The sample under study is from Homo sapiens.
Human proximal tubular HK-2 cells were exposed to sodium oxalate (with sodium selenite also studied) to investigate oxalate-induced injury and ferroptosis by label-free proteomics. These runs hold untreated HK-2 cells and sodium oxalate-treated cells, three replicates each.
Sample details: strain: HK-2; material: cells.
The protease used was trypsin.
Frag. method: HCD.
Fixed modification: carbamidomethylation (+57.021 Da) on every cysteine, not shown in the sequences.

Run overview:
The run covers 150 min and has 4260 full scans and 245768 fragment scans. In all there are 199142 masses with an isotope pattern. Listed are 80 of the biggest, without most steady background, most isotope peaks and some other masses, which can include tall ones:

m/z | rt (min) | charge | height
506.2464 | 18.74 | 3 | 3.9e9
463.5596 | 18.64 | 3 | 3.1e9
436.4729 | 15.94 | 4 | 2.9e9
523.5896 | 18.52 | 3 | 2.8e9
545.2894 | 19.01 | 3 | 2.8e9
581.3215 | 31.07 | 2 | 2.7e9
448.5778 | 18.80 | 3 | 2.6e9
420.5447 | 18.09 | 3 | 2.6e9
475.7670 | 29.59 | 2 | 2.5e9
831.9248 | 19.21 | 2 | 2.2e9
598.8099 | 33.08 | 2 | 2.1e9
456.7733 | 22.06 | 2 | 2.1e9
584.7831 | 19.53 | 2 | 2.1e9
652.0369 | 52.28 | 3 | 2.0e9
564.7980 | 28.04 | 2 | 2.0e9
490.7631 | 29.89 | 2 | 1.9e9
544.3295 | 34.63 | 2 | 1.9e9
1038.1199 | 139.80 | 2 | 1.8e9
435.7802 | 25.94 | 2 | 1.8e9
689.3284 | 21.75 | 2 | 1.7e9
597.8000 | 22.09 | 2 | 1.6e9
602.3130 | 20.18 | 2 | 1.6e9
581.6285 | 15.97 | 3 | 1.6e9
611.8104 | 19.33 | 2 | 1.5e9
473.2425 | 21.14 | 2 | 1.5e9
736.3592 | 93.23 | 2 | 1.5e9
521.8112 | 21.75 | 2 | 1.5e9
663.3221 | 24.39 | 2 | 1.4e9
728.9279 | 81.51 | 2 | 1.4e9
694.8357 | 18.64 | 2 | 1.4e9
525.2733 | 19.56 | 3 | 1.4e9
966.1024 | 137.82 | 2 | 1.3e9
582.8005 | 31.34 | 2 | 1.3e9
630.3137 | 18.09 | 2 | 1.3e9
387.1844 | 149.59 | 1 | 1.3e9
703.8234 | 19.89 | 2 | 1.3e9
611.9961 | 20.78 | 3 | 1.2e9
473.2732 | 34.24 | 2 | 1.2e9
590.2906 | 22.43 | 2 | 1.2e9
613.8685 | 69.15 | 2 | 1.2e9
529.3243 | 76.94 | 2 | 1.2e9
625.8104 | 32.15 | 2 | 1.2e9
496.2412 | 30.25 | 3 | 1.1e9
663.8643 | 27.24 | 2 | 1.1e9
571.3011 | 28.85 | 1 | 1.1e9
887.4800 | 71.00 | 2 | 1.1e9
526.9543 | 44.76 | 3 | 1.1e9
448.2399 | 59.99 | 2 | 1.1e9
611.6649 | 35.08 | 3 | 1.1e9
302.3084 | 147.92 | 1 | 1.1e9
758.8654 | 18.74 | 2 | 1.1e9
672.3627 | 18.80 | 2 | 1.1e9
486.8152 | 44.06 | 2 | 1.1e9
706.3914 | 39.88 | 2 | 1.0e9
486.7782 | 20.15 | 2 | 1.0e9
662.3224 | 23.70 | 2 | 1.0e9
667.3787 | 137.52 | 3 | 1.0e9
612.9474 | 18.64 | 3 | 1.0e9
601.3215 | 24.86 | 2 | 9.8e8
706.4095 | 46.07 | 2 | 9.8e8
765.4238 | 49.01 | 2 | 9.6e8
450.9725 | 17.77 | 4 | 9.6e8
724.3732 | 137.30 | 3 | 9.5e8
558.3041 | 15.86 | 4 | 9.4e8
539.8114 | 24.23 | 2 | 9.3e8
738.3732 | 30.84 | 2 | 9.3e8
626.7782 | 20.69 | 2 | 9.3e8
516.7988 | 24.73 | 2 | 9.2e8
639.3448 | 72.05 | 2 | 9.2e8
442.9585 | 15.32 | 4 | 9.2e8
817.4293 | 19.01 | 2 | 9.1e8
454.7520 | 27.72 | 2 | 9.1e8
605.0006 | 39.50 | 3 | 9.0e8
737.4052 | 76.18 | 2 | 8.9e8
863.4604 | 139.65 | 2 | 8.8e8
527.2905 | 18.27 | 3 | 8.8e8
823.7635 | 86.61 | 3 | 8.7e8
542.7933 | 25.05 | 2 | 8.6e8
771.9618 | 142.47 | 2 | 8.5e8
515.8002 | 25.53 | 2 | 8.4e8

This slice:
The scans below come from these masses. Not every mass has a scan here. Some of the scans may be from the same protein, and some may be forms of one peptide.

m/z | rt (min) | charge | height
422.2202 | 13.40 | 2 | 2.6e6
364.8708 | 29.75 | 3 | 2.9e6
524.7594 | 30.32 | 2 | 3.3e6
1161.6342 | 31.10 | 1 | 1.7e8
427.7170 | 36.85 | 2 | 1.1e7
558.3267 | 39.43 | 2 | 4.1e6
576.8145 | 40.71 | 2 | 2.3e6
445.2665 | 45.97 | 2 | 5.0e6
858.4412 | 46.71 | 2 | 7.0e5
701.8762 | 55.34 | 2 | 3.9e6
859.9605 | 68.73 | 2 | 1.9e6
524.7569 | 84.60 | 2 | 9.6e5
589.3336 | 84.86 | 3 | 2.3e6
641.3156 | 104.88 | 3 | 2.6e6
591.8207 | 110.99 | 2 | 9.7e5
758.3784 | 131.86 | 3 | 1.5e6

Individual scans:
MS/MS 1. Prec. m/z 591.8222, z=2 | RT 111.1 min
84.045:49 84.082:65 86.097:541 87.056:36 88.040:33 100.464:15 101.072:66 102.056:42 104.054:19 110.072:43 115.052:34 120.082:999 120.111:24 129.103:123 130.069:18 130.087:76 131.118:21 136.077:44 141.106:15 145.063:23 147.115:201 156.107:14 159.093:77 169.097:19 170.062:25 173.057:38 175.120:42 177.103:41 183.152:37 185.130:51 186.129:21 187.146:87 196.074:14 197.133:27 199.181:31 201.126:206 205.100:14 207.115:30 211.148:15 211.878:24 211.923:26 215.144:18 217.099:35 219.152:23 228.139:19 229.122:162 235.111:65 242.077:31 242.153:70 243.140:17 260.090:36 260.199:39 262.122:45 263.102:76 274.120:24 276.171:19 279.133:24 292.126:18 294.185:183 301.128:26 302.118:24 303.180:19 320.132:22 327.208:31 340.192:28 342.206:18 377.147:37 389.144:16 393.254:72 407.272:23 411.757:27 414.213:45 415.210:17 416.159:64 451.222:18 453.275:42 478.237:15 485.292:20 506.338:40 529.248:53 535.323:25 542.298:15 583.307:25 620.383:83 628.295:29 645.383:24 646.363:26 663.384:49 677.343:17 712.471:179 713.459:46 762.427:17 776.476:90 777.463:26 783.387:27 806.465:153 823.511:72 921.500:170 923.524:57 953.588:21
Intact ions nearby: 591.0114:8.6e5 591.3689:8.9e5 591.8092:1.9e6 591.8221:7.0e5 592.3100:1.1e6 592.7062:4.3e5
Shortlist:
#1 DGSFLQQFLK (0.95)
Protein: SURP and G-patch domain-containing protein 1 (SUGP1, Q8IWZ8)
Fragment annotation: y1+ at 147.115, y2+ at 260.199, y3+ at 407.272, y4+ at 535.323, y5+ at 663.384, y6+ at 776.476, y7+ at 923.524, b2+ at 173.057, b3+ at 260.090, y1-H2O+ at 129.103, y1-NH3+ at 130.087, y5-NH3+ at 646.363, b3-H2O+ at 242.077, b4-H2O+ at 389.144, a1+ at 88.040, a2+ at 145.063, parent-NH3++ at 583.307, immonium Q-NH3 at 84.045, immonium K-NH3 at 84.082, immonium L/I at 86.097, immonium Q at 101.072, immonium F at 120.082

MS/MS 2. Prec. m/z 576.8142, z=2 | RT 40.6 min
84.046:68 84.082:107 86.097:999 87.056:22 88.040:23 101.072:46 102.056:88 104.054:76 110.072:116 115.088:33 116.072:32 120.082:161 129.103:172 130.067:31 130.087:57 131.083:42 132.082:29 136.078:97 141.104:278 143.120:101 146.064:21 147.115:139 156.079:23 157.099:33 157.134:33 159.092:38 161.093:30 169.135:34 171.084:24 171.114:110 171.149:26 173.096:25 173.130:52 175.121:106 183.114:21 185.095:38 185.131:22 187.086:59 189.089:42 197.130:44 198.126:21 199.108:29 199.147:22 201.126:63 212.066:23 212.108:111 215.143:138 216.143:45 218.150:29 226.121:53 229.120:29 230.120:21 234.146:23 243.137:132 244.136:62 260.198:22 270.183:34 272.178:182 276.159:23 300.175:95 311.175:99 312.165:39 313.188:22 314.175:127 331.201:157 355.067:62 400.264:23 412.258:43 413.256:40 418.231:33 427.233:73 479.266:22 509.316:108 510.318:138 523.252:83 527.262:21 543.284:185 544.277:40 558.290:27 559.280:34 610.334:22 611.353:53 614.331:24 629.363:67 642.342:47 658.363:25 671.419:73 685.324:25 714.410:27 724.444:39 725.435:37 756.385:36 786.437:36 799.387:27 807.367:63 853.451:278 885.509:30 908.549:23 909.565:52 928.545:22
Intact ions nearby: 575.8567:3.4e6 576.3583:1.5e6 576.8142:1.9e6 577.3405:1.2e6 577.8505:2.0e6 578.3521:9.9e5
Shortlist:
#1 IWPNVPDPSK (0.99)
Protein: Interleukin-6 receptor subunit beta (IL6ST, P40189)
Fragment annotation: y1+ at 147.115, y2+ at 234.146, y3+ at 331.201, y5+ at 543.284, y6+ at 642.342, y7+ at 756.385, y8+ at 853.451, y8++ at 427.233, b2+ at 300.175, b5+ at 610.334, y1-H2O+ at 129.103, y1-NH3+ at 130.087, y3-H2O+ at 313.188, y3-NH3+ at 314.175, y8-H2O++ at 418.231, a2+ at 272.178, int. PNV at 311.175, immonium K-NH3 at 84.082, immonium L/I at 86.097, immonium N at 87.056, immonium D at 88.040, immonium W at 159.092

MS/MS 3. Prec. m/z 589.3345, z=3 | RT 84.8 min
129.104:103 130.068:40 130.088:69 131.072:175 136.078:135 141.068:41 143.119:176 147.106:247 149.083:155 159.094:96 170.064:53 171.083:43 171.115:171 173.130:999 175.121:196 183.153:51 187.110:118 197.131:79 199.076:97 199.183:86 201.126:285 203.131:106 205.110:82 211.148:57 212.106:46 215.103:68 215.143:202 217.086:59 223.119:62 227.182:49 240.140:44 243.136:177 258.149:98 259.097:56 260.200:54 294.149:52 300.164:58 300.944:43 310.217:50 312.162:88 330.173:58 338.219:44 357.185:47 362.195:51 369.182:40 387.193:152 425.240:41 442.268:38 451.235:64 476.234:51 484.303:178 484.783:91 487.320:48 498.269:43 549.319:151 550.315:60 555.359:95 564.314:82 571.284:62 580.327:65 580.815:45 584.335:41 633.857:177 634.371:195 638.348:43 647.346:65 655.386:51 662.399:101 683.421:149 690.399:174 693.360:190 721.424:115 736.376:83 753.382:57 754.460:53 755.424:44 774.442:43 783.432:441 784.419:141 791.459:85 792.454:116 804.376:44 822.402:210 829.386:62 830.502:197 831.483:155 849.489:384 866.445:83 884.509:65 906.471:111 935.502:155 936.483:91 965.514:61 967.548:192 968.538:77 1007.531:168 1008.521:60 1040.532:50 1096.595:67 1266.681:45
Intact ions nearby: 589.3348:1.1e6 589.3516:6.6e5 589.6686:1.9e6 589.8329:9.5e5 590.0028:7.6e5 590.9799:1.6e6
Shortlist:
#1 SLGELGLEHFQAPLVR (0.99)
Protein: Opioid growth factor receptor (OGFR, Q9NZT2)
Fragment annotation: y1+ at 175.121, y5+ at 555.359, y6+ at 683.421, y7+ at 830.502, y8+ at 967.548, y9+ at 1096.595, y11+ at 1266.681, y11++ at 633.857, y12++ at 690.399, y14++ at 783.432, b2+ at 201.126, b3+ at 258.149, b4+ at 387.193, b9+ at 936.483, b3-H2O+ at 240.140, b4-H2O+ at 369.182, a2+ at 173.130, int. PLV at 310.217

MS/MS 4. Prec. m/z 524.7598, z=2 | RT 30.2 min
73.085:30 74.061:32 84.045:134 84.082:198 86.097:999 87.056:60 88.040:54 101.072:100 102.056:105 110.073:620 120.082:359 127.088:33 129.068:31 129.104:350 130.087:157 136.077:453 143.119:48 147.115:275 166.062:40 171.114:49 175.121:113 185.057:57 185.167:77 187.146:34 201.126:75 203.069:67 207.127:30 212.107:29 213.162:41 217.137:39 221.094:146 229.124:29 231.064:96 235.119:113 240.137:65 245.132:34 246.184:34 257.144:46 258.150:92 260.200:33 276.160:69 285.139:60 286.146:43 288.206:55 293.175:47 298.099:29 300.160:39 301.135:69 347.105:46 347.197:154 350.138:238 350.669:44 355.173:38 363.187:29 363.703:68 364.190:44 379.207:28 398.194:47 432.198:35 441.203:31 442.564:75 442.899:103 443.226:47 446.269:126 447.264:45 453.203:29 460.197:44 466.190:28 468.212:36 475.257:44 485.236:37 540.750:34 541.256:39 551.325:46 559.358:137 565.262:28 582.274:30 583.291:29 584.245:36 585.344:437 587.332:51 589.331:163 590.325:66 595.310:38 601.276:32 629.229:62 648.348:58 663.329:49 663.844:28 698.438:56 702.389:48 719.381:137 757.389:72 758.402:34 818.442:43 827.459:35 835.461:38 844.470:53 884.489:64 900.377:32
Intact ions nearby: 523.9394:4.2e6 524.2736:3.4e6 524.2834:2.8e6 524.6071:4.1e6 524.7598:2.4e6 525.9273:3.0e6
Shortlist:
#1 DDVACDIIK (0.70)
Protein: KRR1 small subunit processome component homolog (KRR1, Q13601), if the peptide is right
Fragment annotation: y1+ at 147.115, y2+ at 260.200, y5+ at 648.348, y6+ at 719.381, y7+ at 818.442, b2+ at 231.064, y1-H2O+ at 129.104, y1-NH3+ at 130.087, a1+ at 88.040, a2+ at 203.069, int. DVA at 286.146, int. ACD at 347.105, immonium K-NH3 at 84.082, immonium L/I at 86.097

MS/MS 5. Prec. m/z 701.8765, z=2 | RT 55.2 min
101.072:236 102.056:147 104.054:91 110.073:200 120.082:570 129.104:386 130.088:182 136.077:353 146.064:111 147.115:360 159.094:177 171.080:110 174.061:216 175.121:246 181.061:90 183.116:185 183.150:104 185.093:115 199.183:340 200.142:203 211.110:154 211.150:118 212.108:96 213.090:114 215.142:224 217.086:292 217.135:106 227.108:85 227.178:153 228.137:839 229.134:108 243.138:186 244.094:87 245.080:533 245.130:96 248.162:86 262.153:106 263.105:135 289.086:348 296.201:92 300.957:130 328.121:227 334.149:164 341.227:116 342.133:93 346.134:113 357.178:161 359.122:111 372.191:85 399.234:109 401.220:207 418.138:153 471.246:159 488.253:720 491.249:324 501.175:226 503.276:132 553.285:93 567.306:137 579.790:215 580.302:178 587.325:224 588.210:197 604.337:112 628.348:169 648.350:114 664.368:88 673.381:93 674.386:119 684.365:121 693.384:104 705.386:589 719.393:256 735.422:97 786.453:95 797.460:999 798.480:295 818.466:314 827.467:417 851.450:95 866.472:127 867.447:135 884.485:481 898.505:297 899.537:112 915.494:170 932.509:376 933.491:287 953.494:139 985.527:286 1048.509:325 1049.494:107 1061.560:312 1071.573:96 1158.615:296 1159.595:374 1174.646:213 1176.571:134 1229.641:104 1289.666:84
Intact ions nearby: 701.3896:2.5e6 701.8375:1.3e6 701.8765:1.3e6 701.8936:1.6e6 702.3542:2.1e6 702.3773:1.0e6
Shortlist:
#1 ILQDDVACDIIK (0.90)
Protein: KRR1 small subunit processome component homolog (KRR1, Q13601)
Fragment annotation: y1+ at 147.115, y5+ at 648.350, y8+ at 933.491, y9+ at 1048.509, y10+ at 1176.571, y11+ at 1289.666, b2+ at 227.178, b6+ at 684.365, y1-H2O+ at 129.104, y1-NH3+ at 130.088, y7-NH3++ at 401.220, a2+ at 199.183, immonium Q at 101.072

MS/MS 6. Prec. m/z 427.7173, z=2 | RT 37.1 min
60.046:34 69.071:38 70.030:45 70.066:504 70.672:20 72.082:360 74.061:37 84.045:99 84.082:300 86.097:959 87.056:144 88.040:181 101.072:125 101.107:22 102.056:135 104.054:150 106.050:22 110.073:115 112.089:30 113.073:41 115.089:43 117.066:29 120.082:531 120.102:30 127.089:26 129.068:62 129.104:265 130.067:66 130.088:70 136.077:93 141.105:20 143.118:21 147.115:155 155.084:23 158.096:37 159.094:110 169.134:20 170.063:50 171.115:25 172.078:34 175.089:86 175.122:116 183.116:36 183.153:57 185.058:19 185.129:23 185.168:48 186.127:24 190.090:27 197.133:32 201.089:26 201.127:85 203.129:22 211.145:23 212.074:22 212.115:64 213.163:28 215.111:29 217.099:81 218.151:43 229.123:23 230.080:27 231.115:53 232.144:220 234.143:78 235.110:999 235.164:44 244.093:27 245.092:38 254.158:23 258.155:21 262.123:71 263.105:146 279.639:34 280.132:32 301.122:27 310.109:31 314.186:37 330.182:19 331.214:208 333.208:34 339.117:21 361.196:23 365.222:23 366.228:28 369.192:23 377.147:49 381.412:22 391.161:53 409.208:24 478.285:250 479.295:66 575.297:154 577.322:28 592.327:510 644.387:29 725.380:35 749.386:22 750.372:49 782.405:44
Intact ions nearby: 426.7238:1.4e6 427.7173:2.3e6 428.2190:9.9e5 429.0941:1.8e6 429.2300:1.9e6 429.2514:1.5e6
Shortlist:
#1 DFNFVGR (0.95)
Protein: KH domain-containing RNA-binding protein QKI (QKI, Q96PU8)
Fragment annotation: y1+ at 175.122, y2+ at 232.144, y3+ at 331.214, y4+ at 478.285, y5+ at 592.327, b2+ at 263.105, b3+ at 377.147, y1-NH3+ at 158.096, y3-NH3+ at 314.186, y5-NH3+ at 575.297, b2-H2O+ at 245.092, a1+ at 88.040, a2+ at 235.110, immonium V at 72.082, immonium N at 87.056, immonium R-NH3 at 112.089, immonium F at 120.082

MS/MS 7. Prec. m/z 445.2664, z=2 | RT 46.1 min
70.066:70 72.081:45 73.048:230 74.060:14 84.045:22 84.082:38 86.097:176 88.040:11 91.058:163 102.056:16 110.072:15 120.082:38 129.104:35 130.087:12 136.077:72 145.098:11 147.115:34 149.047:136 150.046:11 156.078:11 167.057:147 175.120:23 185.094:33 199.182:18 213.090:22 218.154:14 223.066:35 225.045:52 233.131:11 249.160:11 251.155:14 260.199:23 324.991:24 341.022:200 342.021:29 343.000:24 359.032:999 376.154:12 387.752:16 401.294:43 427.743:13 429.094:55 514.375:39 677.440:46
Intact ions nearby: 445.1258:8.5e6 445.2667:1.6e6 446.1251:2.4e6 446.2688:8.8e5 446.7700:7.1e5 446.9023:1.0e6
Shortlist:
#1 DPYIIIR (0.80)
Protein: KRR1 small subunit processome component homolog (KRR1, Q13601), if the peptide is right
Fragment annotation: y1+ at 175.120, y3+ at 401.294, y4+ at 514.375, y5+ at 677.440, y6++ at 387.752, b2+ at 213.090, b3+ at 376.154, a1+ at 88.040, a2+ at 185.094, immonium P at 70.066, immonium L/I at 86.097, immonium Y at 136.077

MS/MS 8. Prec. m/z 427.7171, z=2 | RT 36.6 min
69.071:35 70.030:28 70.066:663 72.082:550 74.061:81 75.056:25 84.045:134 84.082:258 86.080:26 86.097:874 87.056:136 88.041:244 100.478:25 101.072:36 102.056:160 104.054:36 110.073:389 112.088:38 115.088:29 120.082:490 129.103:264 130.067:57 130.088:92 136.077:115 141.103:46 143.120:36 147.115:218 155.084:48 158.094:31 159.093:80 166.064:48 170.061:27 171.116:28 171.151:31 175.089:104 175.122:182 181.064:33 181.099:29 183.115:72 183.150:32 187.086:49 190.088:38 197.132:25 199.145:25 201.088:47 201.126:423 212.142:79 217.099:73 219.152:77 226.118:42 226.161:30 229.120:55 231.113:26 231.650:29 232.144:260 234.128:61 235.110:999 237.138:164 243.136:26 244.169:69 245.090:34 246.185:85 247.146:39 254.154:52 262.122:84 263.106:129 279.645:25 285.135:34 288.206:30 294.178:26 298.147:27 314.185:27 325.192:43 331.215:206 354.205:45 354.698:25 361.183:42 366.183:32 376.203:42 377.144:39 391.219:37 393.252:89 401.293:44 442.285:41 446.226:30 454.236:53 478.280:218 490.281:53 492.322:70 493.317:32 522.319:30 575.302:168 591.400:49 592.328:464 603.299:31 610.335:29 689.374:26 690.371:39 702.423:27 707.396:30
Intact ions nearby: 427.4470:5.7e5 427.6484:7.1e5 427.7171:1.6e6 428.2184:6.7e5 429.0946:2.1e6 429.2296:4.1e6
The same precursor as scan 6 and at about the same time. Recurring here: scan 6's b2+, b3+, y1+, y2+, y3+, y4+ and y5+.
Shortlist:
#1 DFNFVGR (0.95)
Protein: KH domain-containing RNA-binding protein QKI (QKI, Q96PU8)
Fragment annotation: y1+ at 175.122, y2+ at 232.144, y3+ at 331.215, y4+ at 478.280, y5+ at 592.328, b2+ at 263.106, b3+ at 377.144, y1-NH3+ at 158.094, y3-NH3+ at 314.185, y5-NH3+ at 575.302, b2-H2O+ at 245.090, a1+ at 88.041, a2+ at 235.110, immonium V at 72.082, immonium N at 87.056, immonium R-NH3 at 112.088, immonium F at 120.082

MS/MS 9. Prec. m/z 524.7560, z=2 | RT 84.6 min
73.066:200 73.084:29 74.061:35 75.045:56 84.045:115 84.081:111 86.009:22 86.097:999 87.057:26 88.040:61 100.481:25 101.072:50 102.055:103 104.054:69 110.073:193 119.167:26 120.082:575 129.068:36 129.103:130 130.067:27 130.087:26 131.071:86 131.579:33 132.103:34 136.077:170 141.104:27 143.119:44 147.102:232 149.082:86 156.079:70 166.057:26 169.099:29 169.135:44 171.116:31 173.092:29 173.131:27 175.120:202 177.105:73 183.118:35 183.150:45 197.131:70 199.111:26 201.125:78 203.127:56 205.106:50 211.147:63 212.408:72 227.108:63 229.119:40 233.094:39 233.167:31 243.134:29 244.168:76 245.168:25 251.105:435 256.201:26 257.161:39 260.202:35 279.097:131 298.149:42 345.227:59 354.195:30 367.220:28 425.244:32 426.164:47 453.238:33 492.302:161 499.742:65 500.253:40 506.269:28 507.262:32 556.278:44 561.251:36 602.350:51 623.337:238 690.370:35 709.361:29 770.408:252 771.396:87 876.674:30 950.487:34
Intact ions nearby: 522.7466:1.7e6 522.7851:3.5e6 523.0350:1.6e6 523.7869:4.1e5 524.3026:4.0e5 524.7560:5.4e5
Shortlist:
#1 DYFMFAVR (0.98)
Protein: Opioid growth factor receptor (OGFR, Q9NZT2)
Fragment annotation: y1+ at 175.120, y3+ at 345.227, y4+ at 492.302, y5+ at 623.337, y6+ at 770.408, b2+ at 279.097, b3+ at 426.164, y2-NH3+ at 257.161, a1+ at 88.040, a2+ at 251.105, immonium M at 104.054, immonium F at 120.082, immonium Y at 136.077

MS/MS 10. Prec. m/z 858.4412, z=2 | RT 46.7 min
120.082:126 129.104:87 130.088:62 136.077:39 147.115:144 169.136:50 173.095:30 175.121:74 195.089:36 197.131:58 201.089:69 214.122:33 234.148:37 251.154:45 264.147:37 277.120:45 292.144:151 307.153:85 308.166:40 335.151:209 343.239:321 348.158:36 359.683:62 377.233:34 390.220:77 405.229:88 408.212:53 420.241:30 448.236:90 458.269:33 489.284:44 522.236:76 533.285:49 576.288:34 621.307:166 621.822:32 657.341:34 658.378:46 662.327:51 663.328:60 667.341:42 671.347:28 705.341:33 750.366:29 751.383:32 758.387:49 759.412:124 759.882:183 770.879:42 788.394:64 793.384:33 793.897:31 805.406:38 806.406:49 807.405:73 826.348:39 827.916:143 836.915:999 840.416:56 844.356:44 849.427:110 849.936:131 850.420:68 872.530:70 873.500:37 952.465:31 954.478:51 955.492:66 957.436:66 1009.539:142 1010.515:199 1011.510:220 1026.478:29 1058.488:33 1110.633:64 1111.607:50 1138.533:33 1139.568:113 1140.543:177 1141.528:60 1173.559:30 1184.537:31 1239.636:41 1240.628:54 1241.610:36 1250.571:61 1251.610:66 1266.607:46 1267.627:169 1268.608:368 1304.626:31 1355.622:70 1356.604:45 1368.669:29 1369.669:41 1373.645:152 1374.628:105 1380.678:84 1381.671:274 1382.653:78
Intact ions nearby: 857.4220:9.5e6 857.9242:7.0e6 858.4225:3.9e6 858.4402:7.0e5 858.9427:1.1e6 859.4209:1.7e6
Shortlist:
#1 EAFEETHLTSLDPVK (0.99)
Protein: Pyridoxine-5'-phosphate oxidase (PNPO, Q9NVS9)
Fragment annotation: y1+ at 147.115, y3+ at 343.239, y4+ at 458.269, y6+ at 658.378, y7+ at 759.412, y8+ at 872.530, y10+ at 1110.633, y11+ at 1239.636, y13++ at 758.387, y14++ at 793.897, b2+ at 201.089, b3+ at 348.158, b7+ at 844.356, b8+ at 957.436, b9+ at 1058.488, b12+ at 1373.645, y1-H2O+ at 129.104, y1-NH3+ at 130.088, b7-H2O+ at 826.348, b12-H2O+ at 1355.622, a2+ at 173.095, parent-H2O++ at 849.427, parent-NH3++ at 849.936, immonium F at 120.082

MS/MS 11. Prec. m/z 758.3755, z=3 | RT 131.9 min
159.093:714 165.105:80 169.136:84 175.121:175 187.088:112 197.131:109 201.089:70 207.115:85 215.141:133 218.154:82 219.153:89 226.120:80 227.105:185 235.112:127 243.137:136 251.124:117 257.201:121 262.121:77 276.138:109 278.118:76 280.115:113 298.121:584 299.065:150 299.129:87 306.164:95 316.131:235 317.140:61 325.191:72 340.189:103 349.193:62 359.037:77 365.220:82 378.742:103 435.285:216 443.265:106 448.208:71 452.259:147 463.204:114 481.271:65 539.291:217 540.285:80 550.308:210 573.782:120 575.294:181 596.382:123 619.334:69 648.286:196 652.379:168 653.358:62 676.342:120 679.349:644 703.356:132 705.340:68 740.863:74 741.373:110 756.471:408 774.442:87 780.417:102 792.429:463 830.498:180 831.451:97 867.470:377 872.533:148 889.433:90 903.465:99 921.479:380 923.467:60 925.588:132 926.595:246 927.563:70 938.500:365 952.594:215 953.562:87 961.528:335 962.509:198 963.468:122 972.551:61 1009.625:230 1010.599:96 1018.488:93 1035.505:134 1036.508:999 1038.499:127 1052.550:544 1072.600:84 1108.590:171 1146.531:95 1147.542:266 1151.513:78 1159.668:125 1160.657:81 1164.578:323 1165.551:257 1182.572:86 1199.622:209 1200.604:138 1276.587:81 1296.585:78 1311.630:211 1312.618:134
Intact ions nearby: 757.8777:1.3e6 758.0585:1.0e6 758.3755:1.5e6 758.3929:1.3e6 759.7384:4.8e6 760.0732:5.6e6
Shortlist:
#1 GGYVLYPQVMEFWQGQTNR (0.90)
Protein: Pyridoxine-5'-phosphate oxidase (PNPO, Q9NVS9)
Fragment annotation: y1+ at 175.121, y5+ at 575.294, y6+ at 703.356, y7+ at 889.433, y8+ at 1036.508, y9+ at 1165.551, y10+ at 1296.585, b3+ at 278.118, y4-NH3++ at 251.124, y8-H2O+ at 1018.488, y9-H2O+ at 1147.542, immonium W at 159.093

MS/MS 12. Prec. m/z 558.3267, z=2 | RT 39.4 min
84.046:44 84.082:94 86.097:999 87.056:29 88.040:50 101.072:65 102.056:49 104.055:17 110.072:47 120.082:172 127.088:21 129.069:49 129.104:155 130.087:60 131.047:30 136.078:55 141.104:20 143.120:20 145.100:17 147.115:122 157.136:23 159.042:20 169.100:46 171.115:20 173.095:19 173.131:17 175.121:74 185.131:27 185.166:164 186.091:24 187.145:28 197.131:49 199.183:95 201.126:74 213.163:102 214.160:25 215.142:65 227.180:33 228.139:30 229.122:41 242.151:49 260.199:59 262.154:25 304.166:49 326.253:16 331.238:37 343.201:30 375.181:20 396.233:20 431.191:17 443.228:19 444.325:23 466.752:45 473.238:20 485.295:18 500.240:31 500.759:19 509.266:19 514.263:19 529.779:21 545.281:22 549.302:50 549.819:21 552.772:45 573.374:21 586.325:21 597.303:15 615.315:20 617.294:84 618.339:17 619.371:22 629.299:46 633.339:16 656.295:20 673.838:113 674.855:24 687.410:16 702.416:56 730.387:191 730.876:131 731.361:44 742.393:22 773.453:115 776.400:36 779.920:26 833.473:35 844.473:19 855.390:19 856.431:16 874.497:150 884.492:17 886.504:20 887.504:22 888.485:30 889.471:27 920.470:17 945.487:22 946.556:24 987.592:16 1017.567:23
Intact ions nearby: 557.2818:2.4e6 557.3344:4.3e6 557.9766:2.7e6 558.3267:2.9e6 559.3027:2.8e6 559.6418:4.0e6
Shortlist:
#1 GALTAEEIALK (0.99)
Protein: KRR1 small subunit processome component homolog (KRR1, Q13601)
Fragment annotation: y1+ at 147.115, y2+ at 260.199, y3+ at 331.238, y4+ at 444.325, y5+ at 573.374, y6+ at 702.416, y7+ at 773.453, y8+ at 874.497, y9+ at 987.592, b2+ at 129.069, b3+ at 242.151, b4+ at 343.201, y1-H2O+ at 129.104, y1-NH3+ at 130.087, y9-H2O++ at 485.295, b5-H2O+ at 396.233, a2+ at 101.072, a3+ at 214.160, parent-NH3++ at 549.819, immonium E-H2O at 84.046, immonium K-NH3 at 84.082, immonium L/I at 86.097, immonium E at 102.056

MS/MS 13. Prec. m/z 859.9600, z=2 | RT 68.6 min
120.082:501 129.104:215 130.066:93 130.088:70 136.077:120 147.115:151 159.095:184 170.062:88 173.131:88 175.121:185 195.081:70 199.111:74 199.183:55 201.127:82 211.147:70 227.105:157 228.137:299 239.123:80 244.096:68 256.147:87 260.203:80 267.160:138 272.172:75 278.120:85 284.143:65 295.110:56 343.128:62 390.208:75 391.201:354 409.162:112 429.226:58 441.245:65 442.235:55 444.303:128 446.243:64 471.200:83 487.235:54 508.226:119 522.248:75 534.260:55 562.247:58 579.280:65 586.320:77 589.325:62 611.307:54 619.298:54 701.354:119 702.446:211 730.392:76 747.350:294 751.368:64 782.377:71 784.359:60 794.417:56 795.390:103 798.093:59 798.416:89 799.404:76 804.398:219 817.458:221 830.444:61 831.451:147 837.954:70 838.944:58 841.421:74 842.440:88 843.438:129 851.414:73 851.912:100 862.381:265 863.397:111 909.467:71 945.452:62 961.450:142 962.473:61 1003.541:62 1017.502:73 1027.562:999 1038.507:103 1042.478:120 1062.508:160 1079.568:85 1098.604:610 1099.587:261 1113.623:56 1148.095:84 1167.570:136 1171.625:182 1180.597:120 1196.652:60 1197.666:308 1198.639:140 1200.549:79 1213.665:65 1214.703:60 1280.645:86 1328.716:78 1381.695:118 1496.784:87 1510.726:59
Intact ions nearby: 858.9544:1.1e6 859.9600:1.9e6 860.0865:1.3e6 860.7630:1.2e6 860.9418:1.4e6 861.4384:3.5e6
Shortlist:
#1 INYMVAPVTGNDVGIR (0.90)
Protein: Syntenin-1 (SDCBP, O00560)
Fragment annotation: y1+ at 175.121, y4+ at 444.303, y7+ at 730.392, y8+ at 831.451, y10+ at 1027.562, y11+ at 1098.604, y12+ at 1197.666, y13+ at 1328.716, b2+ at 228.137, b3+ at 391.201, b4+ at 522.248, y15-H2O++ at 794.417, int. NYMV at 508.226, immonium Y at 136.077

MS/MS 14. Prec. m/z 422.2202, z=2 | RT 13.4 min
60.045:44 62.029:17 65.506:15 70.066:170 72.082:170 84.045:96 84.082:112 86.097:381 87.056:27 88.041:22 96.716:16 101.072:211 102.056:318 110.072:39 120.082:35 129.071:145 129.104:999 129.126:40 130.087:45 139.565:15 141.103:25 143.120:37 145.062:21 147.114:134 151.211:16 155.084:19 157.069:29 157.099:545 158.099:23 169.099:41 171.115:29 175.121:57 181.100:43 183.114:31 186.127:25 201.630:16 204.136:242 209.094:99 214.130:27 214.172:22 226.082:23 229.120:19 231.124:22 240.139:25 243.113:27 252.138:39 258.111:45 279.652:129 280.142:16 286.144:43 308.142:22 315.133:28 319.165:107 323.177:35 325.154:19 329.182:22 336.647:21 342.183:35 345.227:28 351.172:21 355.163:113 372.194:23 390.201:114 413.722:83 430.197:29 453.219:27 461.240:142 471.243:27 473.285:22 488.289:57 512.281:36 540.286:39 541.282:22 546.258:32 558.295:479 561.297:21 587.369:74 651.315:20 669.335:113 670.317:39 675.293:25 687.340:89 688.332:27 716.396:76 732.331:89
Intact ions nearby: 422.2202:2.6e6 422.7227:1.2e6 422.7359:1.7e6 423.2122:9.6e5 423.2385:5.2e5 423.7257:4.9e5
Shortlist:
#1 GVEPAADGK (0.99)
Protein: Large ribosomal subunit protein eL28 (RPL28, P46779)
Fragment annotation: y1+ at 147.114, y2+ at 204.136, y3+ at 319.165, y4+ at 390.201, y5+ at 461.240, y5++ at 231.124, y6+ at 558.295, y6++ at 279.652, y7+ at 687.340, b2+ at 157.099, b3+ at 286.144, y1-NH3+ at 130.087, y2-H2O+ at 186.127, y4-H2O+ at 372.194, y6-H2O+ at 540.286, y7-H2O+ at 669.335, y7-NH3+ at 670.317, a2+ at 129.104, int. PA-CO at 141.103, int. PA at 169.099, int. VE at 229.120, int. AAD at 258.111, int. AADG at 315.133, int. PAAD at 355.163, immonium P at 70.066, immonium V at 72.082, immonium E-H2O at 84.045, immonium K-NH3 at 84.082, immonium D at 88.041, immonium E at 102.056

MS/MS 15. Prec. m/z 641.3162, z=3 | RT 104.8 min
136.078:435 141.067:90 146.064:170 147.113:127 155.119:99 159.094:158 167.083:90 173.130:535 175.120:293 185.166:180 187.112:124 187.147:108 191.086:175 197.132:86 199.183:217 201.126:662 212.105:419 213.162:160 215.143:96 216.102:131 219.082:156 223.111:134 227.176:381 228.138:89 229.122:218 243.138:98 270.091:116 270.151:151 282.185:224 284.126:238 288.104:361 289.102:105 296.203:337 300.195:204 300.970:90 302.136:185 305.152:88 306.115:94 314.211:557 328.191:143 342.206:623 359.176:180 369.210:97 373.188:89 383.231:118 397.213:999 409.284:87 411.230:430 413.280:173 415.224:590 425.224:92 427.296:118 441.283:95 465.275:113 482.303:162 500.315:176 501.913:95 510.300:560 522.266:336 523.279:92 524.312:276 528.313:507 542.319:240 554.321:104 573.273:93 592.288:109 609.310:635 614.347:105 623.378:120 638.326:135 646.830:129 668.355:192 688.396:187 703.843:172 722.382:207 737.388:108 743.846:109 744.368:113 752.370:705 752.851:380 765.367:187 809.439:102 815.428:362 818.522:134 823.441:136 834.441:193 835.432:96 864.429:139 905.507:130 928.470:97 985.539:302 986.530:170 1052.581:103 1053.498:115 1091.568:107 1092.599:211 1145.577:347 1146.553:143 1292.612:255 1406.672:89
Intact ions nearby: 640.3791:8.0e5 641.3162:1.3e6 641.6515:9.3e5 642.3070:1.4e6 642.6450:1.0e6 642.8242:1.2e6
Shortlist:
#1 MSSLPNFCGIFNHLER (0.99)
Protein: KH domain-containing RNA-binding protein QKI (QKI, Q96PU8)
Fragment annotation: y1+ at 175.120, y4+ at 554.321, y5+ at 668.355, y6+ at 815.428, y8+ at 985.539, y9+ at 1145.577, y9++ at 573.273, y10+ at 1292.612, y10++ at 646.830, y11+ at 1406.672, y11++ at 703.843, y12++ at 752.370, b2+ at 219.082, b3+ at 306.115, y12-NH3++ at 743.846, b3-H2O+ at 288.104, a2+ at 191.086

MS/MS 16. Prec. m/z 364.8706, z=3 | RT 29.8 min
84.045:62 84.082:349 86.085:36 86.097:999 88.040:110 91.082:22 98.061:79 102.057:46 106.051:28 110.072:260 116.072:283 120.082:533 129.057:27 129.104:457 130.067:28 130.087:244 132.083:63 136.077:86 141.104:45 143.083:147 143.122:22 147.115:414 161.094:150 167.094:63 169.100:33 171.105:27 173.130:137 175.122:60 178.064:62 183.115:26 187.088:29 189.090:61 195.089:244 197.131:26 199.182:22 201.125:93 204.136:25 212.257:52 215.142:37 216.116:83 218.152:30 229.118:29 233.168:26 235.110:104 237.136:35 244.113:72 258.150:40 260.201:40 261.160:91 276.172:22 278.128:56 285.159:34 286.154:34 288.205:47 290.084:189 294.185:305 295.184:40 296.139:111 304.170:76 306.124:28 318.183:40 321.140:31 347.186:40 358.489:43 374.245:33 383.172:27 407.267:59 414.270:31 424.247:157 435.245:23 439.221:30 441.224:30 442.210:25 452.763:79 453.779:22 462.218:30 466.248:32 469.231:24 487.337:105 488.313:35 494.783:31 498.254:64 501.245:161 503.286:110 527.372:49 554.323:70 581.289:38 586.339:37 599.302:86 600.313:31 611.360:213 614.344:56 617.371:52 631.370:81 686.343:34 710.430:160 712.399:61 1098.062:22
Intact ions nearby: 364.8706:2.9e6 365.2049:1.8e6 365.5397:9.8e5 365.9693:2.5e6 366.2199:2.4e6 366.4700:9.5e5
Shortlist:
#1 STGHVGFIFK (0.99)
Protein: Syntenin-1 (SDCBP, O00560)
Fragment annotation: y1+ at 147.115, y2+ at 294.185, y3+ at 407.267, y3++ at 204.136, y5+ at 611.360, y6+ at 710.430, y7++ at 424.247, y8++ at 452.763, y9++ at 503.286, b2+ at 189.090, b4+ at 383.172, b7+ at 686.343, y1-H2O+ at 129.104, y1-NH3+ at 130.087, y2-H2O+ at 276.172, a2+ at 161.094, int. GH-CO at 167.094, int. GH at 195.089, int. HV at 237.136, int. TGH-H2O at 278.128, int. TGH at 296.139, int. VGF at 304.170, int. GFI at 318.183, immonium K-NH3 at 84.082, immonium L/I at 86.097, immonium H at 110.072, immonium F at 120.082

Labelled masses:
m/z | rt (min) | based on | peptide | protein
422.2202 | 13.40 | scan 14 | GVEPAADGK | RPL28
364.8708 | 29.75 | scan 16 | STGHVGFIFK | SDCBP
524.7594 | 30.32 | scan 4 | DDVACDIIK (uncertain) | KRR1, if the peptide is right
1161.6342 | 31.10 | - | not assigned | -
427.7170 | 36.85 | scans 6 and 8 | DFNFVGR | QKI
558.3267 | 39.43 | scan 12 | GALTAEEIALK | KRR1
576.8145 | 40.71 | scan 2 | IWPNVPDPSK | IL6ST
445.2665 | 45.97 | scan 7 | DPYIIIR (uncertain) | KRR1, if the peptide is right
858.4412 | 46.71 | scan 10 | EAFEETHLTSLDPVK | PNPO
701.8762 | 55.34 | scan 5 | ILQDDVACDIIK | KRR1
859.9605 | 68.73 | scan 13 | INYMVAPVTGNDVGIR | SDCBP
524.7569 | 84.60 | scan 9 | DYFMFAVR | OGFR
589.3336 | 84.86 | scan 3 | SLGELGLEHFQAPLVR | OGFR
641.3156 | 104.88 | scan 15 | MSSLPNFCGIFNHLER | QKI
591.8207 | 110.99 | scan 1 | DGSFLQQFLK | SUGP1
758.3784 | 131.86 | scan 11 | GGYVLYPQVMEFWQGQTNR | PNPO

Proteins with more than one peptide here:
- Scans 3 and 9: 2 peptides of Opioid growth factor receptor (OGFR, Q9NZT2). These scans cover residues 219-234 and 255-262 of its 677 residues.
- Scans 5 and 12: 2 peptides of KRR1 small subunit processome component homolog (KRR1, Q13601). These scans cover residues 135-146 and 359-369 of its 381 residues. Scans 4 and 7 may belong here too.
- Scans 6, 8 and 15: 2 peptides of KH domain-containing RNA-binding protein QKI (QKI, Q96PU8). These scans cover residues 28-43 and 95-101 of its 341 residues.
- Scans 10 and 11: 2 peptides of Pyridoxine-5'-phosphate oxidase (PNPO, Q9NVS9). These scans cover residues 46-60 and 207-225 of its 261 residues.
- Scans 13 and 16: 2 peptides of Syntenin-1 (SDCBP, O00560). These scans cover residues 89-104 and 205-214 of its 298 residues.